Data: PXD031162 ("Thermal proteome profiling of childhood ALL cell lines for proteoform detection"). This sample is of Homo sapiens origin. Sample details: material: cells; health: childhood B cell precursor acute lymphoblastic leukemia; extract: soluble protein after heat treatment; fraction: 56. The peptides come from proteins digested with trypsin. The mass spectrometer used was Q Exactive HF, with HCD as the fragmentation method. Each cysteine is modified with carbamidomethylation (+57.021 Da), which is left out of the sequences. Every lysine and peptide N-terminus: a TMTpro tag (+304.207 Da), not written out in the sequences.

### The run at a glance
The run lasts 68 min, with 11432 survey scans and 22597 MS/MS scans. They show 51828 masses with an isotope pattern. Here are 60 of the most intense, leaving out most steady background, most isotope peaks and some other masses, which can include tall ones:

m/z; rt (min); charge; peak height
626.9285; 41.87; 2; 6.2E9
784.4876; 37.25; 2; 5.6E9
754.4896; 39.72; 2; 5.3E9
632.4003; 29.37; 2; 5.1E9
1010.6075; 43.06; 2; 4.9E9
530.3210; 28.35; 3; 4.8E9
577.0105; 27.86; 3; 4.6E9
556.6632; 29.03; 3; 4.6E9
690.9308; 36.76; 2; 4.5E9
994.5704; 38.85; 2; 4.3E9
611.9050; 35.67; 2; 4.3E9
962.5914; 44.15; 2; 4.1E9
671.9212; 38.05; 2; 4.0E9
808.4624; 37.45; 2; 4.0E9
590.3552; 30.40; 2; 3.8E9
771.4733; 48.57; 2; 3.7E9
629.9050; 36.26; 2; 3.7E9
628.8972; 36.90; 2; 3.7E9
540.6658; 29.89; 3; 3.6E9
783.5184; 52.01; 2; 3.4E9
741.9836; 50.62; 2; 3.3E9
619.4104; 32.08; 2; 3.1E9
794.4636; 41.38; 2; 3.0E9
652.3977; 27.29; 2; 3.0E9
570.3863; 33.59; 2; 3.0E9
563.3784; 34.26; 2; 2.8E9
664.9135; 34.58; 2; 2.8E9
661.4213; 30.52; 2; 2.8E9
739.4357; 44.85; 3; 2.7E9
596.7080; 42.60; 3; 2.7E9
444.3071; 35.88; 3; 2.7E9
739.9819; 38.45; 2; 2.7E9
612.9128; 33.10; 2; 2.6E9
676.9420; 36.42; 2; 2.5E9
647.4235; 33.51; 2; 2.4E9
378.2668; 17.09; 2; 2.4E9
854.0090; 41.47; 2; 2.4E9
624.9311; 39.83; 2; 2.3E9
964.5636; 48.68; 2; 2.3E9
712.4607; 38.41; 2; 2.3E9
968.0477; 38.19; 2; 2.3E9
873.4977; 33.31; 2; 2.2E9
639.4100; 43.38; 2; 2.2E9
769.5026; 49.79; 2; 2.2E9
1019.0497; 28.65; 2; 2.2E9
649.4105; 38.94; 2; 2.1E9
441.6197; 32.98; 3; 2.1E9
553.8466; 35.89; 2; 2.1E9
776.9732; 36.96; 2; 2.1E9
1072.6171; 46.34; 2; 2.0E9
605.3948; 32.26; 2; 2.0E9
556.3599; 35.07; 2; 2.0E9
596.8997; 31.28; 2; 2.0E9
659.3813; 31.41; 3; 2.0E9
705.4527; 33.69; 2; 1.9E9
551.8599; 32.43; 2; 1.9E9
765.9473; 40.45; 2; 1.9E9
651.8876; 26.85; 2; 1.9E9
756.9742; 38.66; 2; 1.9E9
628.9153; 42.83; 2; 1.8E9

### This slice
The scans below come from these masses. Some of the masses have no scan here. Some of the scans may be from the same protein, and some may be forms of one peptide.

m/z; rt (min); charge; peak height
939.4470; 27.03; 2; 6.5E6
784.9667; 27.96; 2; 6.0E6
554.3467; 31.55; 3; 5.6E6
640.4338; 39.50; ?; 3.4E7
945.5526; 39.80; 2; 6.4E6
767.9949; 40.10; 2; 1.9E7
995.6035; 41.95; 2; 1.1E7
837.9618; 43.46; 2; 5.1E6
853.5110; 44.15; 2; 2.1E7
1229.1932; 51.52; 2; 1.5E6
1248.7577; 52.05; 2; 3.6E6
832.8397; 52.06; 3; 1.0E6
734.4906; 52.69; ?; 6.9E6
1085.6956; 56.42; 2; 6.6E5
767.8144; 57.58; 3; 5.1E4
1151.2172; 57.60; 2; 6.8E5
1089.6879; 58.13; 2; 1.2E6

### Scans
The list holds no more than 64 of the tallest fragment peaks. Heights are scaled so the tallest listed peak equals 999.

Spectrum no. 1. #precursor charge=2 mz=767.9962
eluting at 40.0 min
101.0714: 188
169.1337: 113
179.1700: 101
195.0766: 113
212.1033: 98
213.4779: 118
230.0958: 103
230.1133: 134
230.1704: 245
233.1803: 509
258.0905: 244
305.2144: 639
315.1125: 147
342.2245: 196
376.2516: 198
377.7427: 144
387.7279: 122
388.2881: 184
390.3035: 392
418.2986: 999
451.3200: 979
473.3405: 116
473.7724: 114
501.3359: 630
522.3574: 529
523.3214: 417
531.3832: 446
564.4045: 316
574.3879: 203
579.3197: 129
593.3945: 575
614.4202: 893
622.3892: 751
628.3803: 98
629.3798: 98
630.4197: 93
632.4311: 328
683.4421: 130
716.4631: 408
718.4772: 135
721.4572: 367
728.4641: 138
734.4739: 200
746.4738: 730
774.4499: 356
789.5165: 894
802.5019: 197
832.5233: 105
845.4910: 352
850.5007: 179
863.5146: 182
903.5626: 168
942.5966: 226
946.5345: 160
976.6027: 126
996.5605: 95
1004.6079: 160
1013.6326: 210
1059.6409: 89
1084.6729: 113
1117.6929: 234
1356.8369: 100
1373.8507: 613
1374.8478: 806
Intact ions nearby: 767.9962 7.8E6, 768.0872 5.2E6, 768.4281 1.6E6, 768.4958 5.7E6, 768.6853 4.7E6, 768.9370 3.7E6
Peak identities: 212.1033 -> internal NP, 305.2144 -> intact tag, 390.3035 -> a1, 418.2986 -> b1, 451.3200 -> y1, 522.3574 -> y2, 531.3832 -> b2, 593.3945 -> y3, 614.4202 -> b3-H2O, 632.4311 -> b3, 718.4772 -> a4, 728.4641 -> b4-H2O, 746.4738 -> b4, 789.5165 -> y5, 903.5626 -> y6, 942.5966 -> b6, 1004.6079 -> y7, 1013.6326 -> b7, 1084.6729 -> b8, 1117.6929 -> y8
Best hit: ILTNPVAAK
Estimated confidence: 99%

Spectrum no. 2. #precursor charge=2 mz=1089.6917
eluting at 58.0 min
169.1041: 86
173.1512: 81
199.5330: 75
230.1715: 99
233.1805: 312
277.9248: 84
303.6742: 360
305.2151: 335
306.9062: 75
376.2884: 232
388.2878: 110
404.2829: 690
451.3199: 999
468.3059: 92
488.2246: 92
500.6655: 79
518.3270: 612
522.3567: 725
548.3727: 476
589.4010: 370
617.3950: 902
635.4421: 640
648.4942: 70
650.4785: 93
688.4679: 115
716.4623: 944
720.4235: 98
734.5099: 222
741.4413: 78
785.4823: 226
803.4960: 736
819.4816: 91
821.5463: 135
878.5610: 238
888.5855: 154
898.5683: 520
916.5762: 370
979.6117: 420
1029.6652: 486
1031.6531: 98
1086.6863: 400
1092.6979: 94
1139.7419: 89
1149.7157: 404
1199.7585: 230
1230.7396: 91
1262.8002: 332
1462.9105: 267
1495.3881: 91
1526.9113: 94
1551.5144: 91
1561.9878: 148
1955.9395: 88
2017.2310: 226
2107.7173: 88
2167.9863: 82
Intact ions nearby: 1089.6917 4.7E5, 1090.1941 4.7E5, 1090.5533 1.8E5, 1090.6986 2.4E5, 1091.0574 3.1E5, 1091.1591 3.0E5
Peak identities: 305.2151 -> intact tag, 376.2884 -> a1, 404.2829 -> b1, 451.3199 -> y1, 518.3270 -> b2, 522.3567 -> y2, 589.4010 -> a3, 617.3950 -> b3, 635.4421 -> y3, 688.4679 -> a4, 716.4623 -> b4, 734.5099 -> y4, 785.4823 -> b5-H2O, 803.4960 -> b5, 821.5463 -> y5, 878.5610 -> y6, 888.5855 -> a6, 898.5683 -> b6-H2O, 916.5762 -> b6, 979.6117 -> y7, 1029.6652 -> b7, 1086.6863 -> b8, 1092.6979 -> y8, 1149.7157 -> y9, 1199.7585 -> b9, 1262.8002 -> y10, 1462.9105 -> y12, 1526.9113 -> b13-NH3, 1561.9878 -> y13
Best hit: VNVVSILGITGSVLAK
Estimated confidence: 99%

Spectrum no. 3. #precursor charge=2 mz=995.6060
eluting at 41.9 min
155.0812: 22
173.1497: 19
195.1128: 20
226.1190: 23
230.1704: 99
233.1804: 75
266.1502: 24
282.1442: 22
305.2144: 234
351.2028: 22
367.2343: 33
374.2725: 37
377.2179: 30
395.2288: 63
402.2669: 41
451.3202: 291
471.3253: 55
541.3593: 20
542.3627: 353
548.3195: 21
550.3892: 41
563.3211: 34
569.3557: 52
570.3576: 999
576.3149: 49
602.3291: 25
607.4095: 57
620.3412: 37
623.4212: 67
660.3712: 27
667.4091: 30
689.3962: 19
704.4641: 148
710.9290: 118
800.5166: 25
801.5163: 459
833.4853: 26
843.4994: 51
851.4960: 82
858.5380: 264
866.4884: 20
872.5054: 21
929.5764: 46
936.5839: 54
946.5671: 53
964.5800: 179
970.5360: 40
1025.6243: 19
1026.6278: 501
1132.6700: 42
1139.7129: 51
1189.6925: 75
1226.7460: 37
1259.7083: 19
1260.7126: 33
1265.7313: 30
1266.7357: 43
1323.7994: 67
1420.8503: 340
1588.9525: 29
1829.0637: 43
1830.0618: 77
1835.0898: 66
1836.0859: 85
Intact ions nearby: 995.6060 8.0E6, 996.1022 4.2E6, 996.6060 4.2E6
Peak identities: 155.0812 -> internal GP, 195.1128 -> internal PP, 226.1190 -> internal PAG, 266.1502 -> internal PAP, 282.1442 -> internal PPS, 305.2144 -> intact tag, 351.2028 -> internal PPGV, 374.2725 -> a1, 395.2288 -> internal PPSL, 402.2669 -> b1, 451.3202 -> y1, 471.3253 -> a2, 542.3627 -> a3, 550.3892 -> y2, 563.3211 -> internal PAPPSL, 570.3576 -> b3, 607.4095 -> y3, 667.4091 -> b4, 704.4641 -> y4, 710.9290 -> y12++, 801.5163 -> y5, 833.4853 -> b6-H2O, 851.4960 -> b6, 858.5380 -> y6, 929.5764 -> y7, 936.5839 -> a7, 946.5671 -> b7-H2O, 964.5800 -> b7, 1026.6278 -> y8, 1132.6700 -> b9, 1139.7129 -> y9, 1189.6925 -> b10, 1226.7460 -> y10, 1323.7994 -> y11, 1420.8503 -> y12, 1588.9525 -> y14
Best hit: PPAPPSLPAGPPGVK
Estimated confidence: 99%

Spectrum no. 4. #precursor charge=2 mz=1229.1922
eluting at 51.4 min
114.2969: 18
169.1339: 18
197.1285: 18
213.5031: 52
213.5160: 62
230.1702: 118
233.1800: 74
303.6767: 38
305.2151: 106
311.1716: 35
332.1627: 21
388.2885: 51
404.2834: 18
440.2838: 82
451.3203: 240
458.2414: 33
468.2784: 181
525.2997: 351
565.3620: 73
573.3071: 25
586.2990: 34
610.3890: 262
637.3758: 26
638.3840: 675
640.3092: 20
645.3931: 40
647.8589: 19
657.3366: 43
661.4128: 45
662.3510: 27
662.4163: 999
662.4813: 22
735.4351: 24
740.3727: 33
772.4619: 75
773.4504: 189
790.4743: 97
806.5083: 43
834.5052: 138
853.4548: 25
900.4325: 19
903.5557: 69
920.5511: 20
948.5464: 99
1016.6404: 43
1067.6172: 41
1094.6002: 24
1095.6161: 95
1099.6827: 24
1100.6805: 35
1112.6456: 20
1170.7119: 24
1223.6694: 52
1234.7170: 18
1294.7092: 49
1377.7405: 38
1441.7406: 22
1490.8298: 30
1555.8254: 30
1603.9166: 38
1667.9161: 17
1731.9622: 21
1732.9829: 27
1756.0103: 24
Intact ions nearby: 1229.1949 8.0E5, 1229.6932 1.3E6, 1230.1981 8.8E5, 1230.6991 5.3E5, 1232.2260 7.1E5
Peak identities: 169.1339 -> internal PV-CO, 197.1285 -> internal PV, 305.2151 -> intact tag, 311.1716 -> internal PVN, 332.1627 -> internal AM(+15.99)L, 440.2838 -> a1, 451.3203 -> y1, 458.2414 -> internal PVNF, 468.2784 -> b1, 525.2997 -> b2, 565.3620 -> y2, 586.2990 -> internal PVNFQ, 610.3890 -> a3, 638.3840 -> b3, 645.3931 -> y3-NH3, 657.3366 -> internal PVNFQA, 662.4163 -> y3, 735.4351 -> b4, 772.4619 -> y4-H2O, 773.4504 -> y4-NH3, 790.4743 -> y4, 806.5083 -> a5, 834.5052 -> b5, 903.5557 -> y5, 920.5511 -> a6, 948.5464 -> b6, 1016.6404 -> y6, 1067.6172 -> a7, 1095.6161 -> b7, 1099.6827 -> y7-CH4SO, 1170.7119 -> y8-CH4SO, 1223.6694 -> b8, 1234.7170 -> y8, 1294.7092 -> b9, 1377.7405 -> b10-CH4SO, 1441.7406 -> b10, 1490.8298 -> b11-CH4SO, 1603.9166 -> b12-CH4SO, 1667.9161 -> b12, 1756.0103 -> y13-CH4SO
Best hit: YGLPVNFQAM(+15.99)LLQPNK
Estimated confidence: 99%

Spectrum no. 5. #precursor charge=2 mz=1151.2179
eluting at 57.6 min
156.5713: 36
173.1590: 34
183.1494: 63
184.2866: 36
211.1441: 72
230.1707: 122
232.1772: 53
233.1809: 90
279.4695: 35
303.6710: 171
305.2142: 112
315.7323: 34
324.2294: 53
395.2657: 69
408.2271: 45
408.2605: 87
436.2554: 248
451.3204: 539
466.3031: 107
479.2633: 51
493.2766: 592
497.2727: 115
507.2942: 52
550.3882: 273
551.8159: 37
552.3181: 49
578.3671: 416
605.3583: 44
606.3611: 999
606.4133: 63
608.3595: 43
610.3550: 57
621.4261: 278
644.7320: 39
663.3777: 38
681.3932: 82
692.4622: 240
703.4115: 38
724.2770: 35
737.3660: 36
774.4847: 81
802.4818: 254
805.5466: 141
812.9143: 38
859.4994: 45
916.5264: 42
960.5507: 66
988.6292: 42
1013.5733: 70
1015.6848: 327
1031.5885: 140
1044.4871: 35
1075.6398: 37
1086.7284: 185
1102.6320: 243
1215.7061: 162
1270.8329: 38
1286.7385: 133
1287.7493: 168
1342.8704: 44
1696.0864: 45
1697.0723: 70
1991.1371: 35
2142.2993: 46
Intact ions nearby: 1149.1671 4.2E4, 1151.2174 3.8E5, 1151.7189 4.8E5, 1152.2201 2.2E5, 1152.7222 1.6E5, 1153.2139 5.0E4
Peak identities: 183.1494 -> internal LP-CO, 211.1441 -> internal LP, 305.2142 -> intact tag, 324.2294 -> internal PII, 395.2657 -> internal IAPI, 408.2605 -> a1, 436.2554 -> b1, 451.3204 -> y1, 466.3031 -> internal PIIAA, 493.2766 -> b2, 497.2727 -> internal PVGTAA, 550.3882 -> y2, 578.3671 -> a3, 606.3611 -> b3, 621.4261 -> y3, 692.4622 -> y4, 703.4115 -> b4, 774.4847 -> a5, 802.4818 -> b5, 805.5466 -> y5, 859.4994 -> b6, 960.5507 -> b7, 1013.5733 -> b8-H2O, 1015.6848 -> y7, 1031.5885 -> b8, 1086.7284 -> y8, 1102.6320 -> b9, 1215.7061 -> b10, 1270.8329 -> y10, 1286.7385 -> b11, 1287.7493 -> b11 iso1
Best hit: MGLPVGTAAIAPIIAAVK
Estimated confidence: 99%

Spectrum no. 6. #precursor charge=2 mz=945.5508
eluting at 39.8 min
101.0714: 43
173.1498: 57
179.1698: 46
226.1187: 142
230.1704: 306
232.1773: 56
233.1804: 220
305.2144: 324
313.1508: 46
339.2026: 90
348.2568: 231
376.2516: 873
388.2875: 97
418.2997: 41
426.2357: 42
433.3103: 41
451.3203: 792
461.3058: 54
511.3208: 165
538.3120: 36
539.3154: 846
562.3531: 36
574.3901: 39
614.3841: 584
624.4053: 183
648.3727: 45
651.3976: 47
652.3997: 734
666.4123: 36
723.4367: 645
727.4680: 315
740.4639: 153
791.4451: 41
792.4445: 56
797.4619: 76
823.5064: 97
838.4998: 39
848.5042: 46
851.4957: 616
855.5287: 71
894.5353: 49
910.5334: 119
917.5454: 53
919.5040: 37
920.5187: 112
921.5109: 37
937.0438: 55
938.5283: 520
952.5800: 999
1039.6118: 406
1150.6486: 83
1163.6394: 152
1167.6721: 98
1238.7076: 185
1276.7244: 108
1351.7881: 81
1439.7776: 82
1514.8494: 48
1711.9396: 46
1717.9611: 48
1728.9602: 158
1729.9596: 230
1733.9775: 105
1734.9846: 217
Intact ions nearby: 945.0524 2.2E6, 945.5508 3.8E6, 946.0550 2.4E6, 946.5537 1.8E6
Peak identities: 101.0714 -> Imm-Q, 226.1187 -> internal PQ, 305.2144 -> intact tag, 313.1508 -> internal QSP, 339.2026 -> internal PQL, 348.2568 -> a1, 376.2516 -> b1, 426.2357 -> internal SPQL, 433.3103 -> y1-H2O, 451.3203 -> y1, 511.3208 -> a2, 539.3154 -> b2, 614.3841 -> y2, 624.4053 -> a3, 652.3997 -> b3, 723.4367 -> b4, 727.4680 -> y3, 823.5064 -> a5, 838.4998 -> y4-NH3, 851.4957 -> b5, 855.5287 -> y4, 910.5334 -> a6, 920.5187 -> b6-H2O, 937.0438 -> prec-NH3++, 938.5283 -> b6, 952.5800 -> y5, 1039.6118 -> y6, 1150.6486 -> y7-NH3, 1163.6394 -> b8, 1167.6721 -> y7, 1238.7076 -> y8, 1276.7244 -> b9, 1351.7881 -> y9, 1439.7776 -> b10, 1514.8494 -> y10
Best hit: AYLAQSPQLYK
Estimated confidence: 99%

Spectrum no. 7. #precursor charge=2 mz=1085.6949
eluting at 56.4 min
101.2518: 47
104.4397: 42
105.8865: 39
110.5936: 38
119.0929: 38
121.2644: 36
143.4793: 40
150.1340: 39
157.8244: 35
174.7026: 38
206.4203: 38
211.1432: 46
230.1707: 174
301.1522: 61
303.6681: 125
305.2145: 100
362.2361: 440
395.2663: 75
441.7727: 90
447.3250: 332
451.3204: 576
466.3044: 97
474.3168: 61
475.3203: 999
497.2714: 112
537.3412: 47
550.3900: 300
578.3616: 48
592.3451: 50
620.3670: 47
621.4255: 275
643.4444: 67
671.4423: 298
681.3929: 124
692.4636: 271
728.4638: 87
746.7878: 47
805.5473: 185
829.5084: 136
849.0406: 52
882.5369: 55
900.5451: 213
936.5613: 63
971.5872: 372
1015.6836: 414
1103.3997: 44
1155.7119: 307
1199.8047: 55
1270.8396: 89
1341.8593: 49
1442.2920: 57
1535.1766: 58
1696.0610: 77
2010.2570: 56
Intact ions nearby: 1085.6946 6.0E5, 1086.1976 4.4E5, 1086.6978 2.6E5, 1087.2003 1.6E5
Relative to scan 5, the neutral mass is about 131.05 Da lighter. Recurring here: that scan's y1, y2, y3, y4, y5, y7 and y10. Shifted by that mass: that scan's b2 to 362.2361 (b1 here), b3 to 475.3203 (b2 here), b5 to 671.4423 (b4 here), b6 to 728.4638 (b5 here), b7 to 829.5084 (b6 here).
Peak identities: 211.1432 -> internal LP, 301.1522 -> internal GTAA, 305.2145 -> intact tag, 362.2361 -> b1, 395.2663 -> internal IAPI, 447.3250 -> a2, 451.3204 -> y1, 466.3044 -> internal PIIAA, 475.3203 -> b2, 497.2714 -> internal PVGTAA, 550.3900 -> y2, 621.4255 -> y3, 643.4444 -> a4, 671.4423 -> b4, 692.4636 -> y4, 728.4638 -> b5, 805.5473 -> y5, 829.5084 -> b6, 882.5369 -> b7-H2O, 900.5451 -> b7, 971.5872 -> b8, 1015.6836 -> y7, 1155.7119 -> b10, 1199.8047 -> y9, 1270.8396 -> y10, 1696.0610 -> y15
Best hit: GLPVGTAAIAPIIAAVK
Estimated confidence: 99%

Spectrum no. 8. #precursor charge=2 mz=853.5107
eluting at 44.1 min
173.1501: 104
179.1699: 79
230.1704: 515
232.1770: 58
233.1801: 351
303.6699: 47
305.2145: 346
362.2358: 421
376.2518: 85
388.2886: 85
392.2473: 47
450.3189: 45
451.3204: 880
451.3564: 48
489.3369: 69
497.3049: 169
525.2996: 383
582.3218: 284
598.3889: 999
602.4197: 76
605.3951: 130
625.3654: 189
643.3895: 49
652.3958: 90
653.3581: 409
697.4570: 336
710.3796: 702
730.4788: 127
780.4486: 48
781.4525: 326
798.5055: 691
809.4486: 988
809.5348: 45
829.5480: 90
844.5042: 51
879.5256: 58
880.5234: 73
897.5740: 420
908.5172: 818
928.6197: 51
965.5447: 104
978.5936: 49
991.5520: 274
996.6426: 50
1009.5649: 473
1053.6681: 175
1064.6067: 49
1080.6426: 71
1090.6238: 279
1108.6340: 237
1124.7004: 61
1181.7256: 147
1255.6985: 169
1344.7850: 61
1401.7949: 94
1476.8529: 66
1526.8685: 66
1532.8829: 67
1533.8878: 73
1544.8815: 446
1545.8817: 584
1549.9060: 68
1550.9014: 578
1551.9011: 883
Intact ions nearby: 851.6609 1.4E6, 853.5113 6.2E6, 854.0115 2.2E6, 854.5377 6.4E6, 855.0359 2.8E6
Peak identities: 305.2145 -> intact tag, 362.2358 -> b1, 451.3204 -> y1, 497.3049 -> a2, 525.2996 -> b2, 582.3218 -> b3, 598.3889 -> y2, 625.3654 -> a4, 653.3581 -> b4, 697.4570 -> y3, 710.3796 -> b5, 781.4525 -> a6, 798.5055 -> y4, 809.4486 -> b6, 844.5042 -> prec-H2O++, 880.5234 -> a7, 897.5740 -> y5, 908.5172 -> b7, 991.5520 -> b8-H2O, 996.6426 -> y6, 1009.5649 -> b8, 1053.6681 -> y7, 1080.6426 -> a9, 1090.6238 -> b9-H2O, 1108.6340 -> b9, 1124.7004 -> y8, 1181.7256 -> y9, 1255.6985 -> b10, 1344.7850 -> y10
Best hit: GYGAGVVTVFK
Estimated confidence: 99%

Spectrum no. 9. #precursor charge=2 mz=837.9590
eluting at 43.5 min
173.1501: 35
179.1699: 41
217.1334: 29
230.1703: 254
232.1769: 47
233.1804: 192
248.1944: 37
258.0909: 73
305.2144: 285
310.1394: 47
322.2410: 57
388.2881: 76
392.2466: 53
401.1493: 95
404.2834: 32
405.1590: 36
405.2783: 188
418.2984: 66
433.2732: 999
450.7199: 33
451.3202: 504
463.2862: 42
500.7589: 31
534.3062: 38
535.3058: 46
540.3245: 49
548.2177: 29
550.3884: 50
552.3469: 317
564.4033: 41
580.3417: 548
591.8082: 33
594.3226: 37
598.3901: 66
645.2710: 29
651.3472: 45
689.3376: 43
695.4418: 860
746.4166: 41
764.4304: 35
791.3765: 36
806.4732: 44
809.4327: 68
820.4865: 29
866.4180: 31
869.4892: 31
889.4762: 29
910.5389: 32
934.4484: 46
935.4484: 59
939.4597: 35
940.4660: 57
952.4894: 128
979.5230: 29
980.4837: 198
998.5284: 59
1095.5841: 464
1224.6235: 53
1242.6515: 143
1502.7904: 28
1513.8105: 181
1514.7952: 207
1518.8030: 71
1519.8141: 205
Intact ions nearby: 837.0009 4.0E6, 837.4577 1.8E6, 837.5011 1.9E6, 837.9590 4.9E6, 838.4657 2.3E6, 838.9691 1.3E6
Peak identities: 258.0909 -> internal PC, 305.2144 -> intact tag, 401.1493 -> internal PCE(+14.02), 405.1590 -> internal FPC, 405.2783 -> a1, 433.2732 -> b1, 451.3202 -> y1, 548.2177 -> internal FPCE(+14.02), 552.3469 -> a2, 580.3417 -> b2, 598.3901 -> y2, 645.2710 -> internal PCE(+14.02)PF, 695.4418 -> y3, 820.4865 -> y4-H2O, 952.4894 -> a5, 980.4837 -> b5, 998.5284 -> y5, 1095.5841 -> y6, 1242.6515 -> y7
Best hit: QFPCE(+14.02)PFK
Estimated confidence: 90%

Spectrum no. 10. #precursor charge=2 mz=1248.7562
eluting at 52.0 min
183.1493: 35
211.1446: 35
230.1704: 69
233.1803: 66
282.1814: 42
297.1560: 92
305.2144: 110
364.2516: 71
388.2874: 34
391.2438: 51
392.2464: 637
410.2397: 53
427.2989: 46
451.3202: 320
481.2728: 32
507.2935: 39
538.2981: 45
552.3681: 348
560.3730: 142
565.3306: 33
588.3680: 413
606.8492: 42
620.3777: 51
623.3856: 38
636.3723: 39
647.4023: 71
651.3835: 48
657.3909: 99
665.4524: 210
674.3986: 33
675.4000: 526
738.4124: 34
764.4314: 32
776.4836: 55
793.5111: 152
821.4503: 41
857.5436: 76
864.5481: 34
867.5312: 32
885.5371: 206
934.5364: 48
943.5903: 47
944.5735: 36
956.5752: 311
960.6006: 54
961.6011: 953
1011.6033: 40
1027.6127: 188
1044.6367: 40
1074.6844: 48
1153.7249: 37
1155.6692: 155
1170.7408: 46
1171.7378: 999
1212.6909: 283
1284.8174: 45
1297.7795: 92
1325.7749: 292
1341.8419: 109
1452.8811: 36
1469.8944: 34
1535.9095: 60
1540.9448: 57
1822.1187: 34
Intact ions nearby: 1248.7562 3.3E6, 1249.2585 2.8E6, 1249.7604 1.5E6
Peak identities: 183.1493 -> internal PL-CO, 211.1446 -> internal PL, 282.1814 -> internal PLA, 297.1560 -> internal PAQ, 305.2144 -> intact tag, 364.2516 -> a1, 392.2464 -> b1, 410.2397 -> internal LPAQ, 451.3202 -> y1, 507.2935 -> internal PLPAQ, 538.2981 -> internal PLAAQG, 552.3681 -> y2, 560.3730 -> a3, 565.3306 -> internal PVSPLA, 588.3680 -> b3, 620.3777 -> internal PLPAQL, 647.4023 -> a4, 657.3909 -> b4-H2O, 665.4524 -> y3, 675.4000 -> b4, 776.4836 -> y4-NH3, 793.5111 -> y4, 857.5436 -> a6, 864.5481 -> y5, 867.5312 -> b6-H2O, 885.5371 -> b6, 943.5903 -> y6-H2O, 944.5735 -> y6-NH3, 956.5752 -> b7, 961.6011 -> y6, 1027.6127 -> b8, 1074.6844 -> y7, 1153.7249 -> y8-H2O, 1155.6692 -> b9, 1171.7378 -> y8, 1212.6909 -> b10, 1284.8174 -> y9, 1297.7795 -> a11, 1325.7749 -> b11, 1341.8419 -> y10, 1452.8811 -> y11-NH3, 1469.8944 -> y11, 1535.9095 -> b13, 1540.9448 -> y12, 1822.1187 -> y15
Best hit: SPVSPLAAQGIPLPAQLTK
Estimated confidence: 99%

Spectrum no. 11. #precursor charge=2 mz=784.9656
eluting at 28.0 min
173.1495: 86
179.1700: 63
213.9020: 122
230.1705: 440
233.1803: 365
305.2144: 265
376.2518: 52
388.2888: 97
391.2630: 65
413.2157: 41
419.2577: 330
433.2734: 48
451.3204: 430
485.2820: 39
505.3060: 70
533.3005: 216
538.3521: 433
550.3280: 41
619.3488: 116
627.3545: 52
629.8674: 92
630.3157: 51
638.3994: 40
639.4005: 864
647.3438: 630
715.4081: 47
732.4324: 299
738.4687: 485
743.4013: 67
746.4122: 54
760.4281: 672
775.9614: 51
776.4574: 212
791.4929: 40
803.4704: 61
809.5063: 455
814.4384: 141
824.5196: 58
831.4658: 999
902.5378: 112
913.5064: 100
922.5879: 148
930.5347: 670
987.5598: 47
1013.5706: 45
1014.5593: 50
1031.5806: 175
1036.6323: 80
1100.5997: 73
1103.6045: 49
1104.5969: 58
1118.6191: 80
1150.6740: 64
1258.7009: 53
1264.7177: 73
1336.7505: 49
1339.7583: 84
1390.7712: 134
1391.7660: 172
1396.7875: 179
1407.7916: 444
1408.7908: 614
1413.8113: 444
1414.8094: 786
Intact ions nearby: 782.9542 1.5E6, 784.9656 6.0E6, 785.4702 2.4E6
Peak identities: 305.2144 -> intact tag, 391.2630 -> a1, 413.2157 -> internal NNLA, 419.2577 -> b1, 451.3204 -> y1, 505.3060 -> a2, 533.3005 -> b2, 538.3521 -> y2, 619.3488 -> a3, 630.3157 -> b3-NH3, 639.4005 -> y3, 647.3438 -> b3, 732.4324 -> a4, 738.4687 -> y4, 743.4013 -> b4-NH3, 760.4281 -> b4, 775.9614 -> prec-H2O++, 776.4574 -> prec-NH3++, 791.4929 -> y5-H2O, 803.4704 -> a5, 809.5063 -> y5, 814.4384 -> b5-NH3, 831.4658 -> b5, 902.5378 -> a6, 913.5064 -> b6-NH3, 922.5879 -> y6, 930.5347 -> b6, 1013.5706 -> b7-H2O, 1014.5593 -> b7-NH3, 1031.5806 -> b7, 1036.6323 -> y7, 1100.5997 -> b8-H2O, 1118.6191 -> b8, 1150.6740 -> y8
Best hit: NNNLAVTSK
Estimated confidence: 99%

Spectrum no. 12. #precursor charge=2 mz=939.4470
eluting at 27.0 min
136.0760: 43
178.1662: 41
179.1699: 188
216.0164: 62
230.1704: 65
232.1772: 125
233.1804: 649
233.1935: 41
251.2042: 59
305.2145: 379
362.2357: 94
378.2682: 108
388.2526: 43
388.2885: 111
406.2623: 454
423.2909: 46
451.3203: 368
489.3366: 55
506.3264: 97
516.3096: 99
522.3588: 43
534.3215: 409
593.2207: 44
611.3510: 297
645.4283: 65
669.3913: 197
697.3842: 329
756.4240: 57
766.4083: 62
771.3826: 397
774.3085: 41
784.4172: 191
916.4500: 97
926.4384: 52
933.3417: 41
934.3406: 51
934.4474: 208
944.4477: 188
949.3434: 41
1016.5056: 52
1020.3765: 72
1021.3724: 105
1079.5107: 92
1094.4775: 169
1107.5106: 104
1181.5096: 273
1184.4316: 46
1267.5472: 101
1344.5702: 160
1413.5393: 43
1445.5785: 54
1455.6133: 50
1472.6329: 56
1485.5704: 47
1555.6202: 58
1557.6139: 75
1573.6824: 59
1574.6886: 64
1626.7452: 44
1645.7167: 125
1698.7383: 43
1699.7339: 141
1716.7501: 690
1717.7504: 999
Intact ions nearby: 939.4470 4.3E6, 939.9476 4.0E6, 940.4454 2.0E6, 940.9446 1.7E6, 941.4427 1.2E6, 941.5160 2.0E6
Peak identities: 136.0760 -> Imm-Y, 305.2145 -> intact tag, 378.2682 -> a1, 406.2623 -> b1, 451.3203 -> y1, 506.3264 -> a2, 516.3096 -> b2-H2O, 534.3215 -> b2, 611.3510 -> y2, 669.3913 -> a3, 697.3842 -> b3, 756.4240 -> a4, 766.4083 -> b4-H2O, 771.3826 -> y3, 784.4172 -> b4, 916.4500 -> a5, 926.4384 -> b5-H2O, 934.4474 -> y4, 944.4477 -> b5, 1079.5107 -> a6, 1094.4775 -> y5, 1107.5106 -> b6, 1181.5096 -> y6, 1267.5472 -> b7, 1344.5702 -> y7, 1455.6133 -> y8-NH3, 1472.6329 -> y8
Best hit: TQYSCYCCK
Estimated confidence: 99%

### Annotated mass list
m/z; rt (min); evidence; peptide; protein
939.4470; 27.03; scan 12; TQYSCYCCK; TES
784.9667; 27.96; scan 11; NNNLAVTSK; ATP6V1C1
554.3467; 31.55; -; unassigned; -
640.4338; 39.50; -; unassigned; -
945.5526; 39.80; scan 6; AYLAQSPQLYK; DARS1
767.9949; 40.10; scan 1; ILTNPVAAK; TES
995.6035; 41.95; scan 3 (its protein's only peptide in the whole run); PPAPPSLPAGPPGVK; SF3A2 (rests on one peptide)
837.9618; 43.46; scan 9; QFPCE(+14.02)PFK; DARS1
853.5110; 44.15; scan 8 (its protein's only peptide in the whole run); GYGAGVVTVFK; ADPRS (rests on one peptide)
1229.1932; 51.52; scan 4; YGLPVNFQAM(+15.99)LLQPNK; ATP6V1C1
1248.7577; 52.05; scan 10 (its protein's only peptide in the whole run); SPVSPLAAQGIPLPAQLTK; KCTD15 (rests on one peptide)
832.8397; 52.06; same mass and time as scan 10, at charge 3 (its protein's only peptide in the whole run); SPVSPLAAQGIPLPAQLTK; KCTD15 (rests on one peptide)
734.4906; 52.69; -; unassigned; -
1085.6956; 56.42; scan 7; GLPVGTAAIAPIIAAVK; ELAC2
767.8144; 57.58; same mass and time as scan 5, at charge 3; MGLPVGTAAIAPIIAAVK; ELAC2
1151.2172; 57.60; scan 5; MGLPVGTAAIAPIIAAVK; ELAC2
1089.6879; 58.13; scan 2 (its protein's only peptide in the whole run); VNVVSILGITGSVLAK; HEATR3 (rests on one peptide)

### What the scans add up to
- Scans 1 and 12: 2 peptides of Testin (TES, Q9UGI8). These scans cover residues 93-101 and 232-240 of its 421 residues.
- Scans 4 and 11: 2 peptides of V-type proton ATPase subunit C 1 (ATP6V1C1, P21283). These scans cover residues 29-37 and 310-325 of its 382 residues.
- Scans 5 and 7: 2 peptides of Zinc phosphodiesterase ELAC protein 2 (ELAC2, Q9BQ52). These scans cover residues 262-279 of its 826 residues.
- Scans 6 and 9: 2 peptides of Aspartate--tRNA ligase, cytoplasmic (DARS1, P14868). These scans cover residues 244-254 and 331-338 of its 501 residues.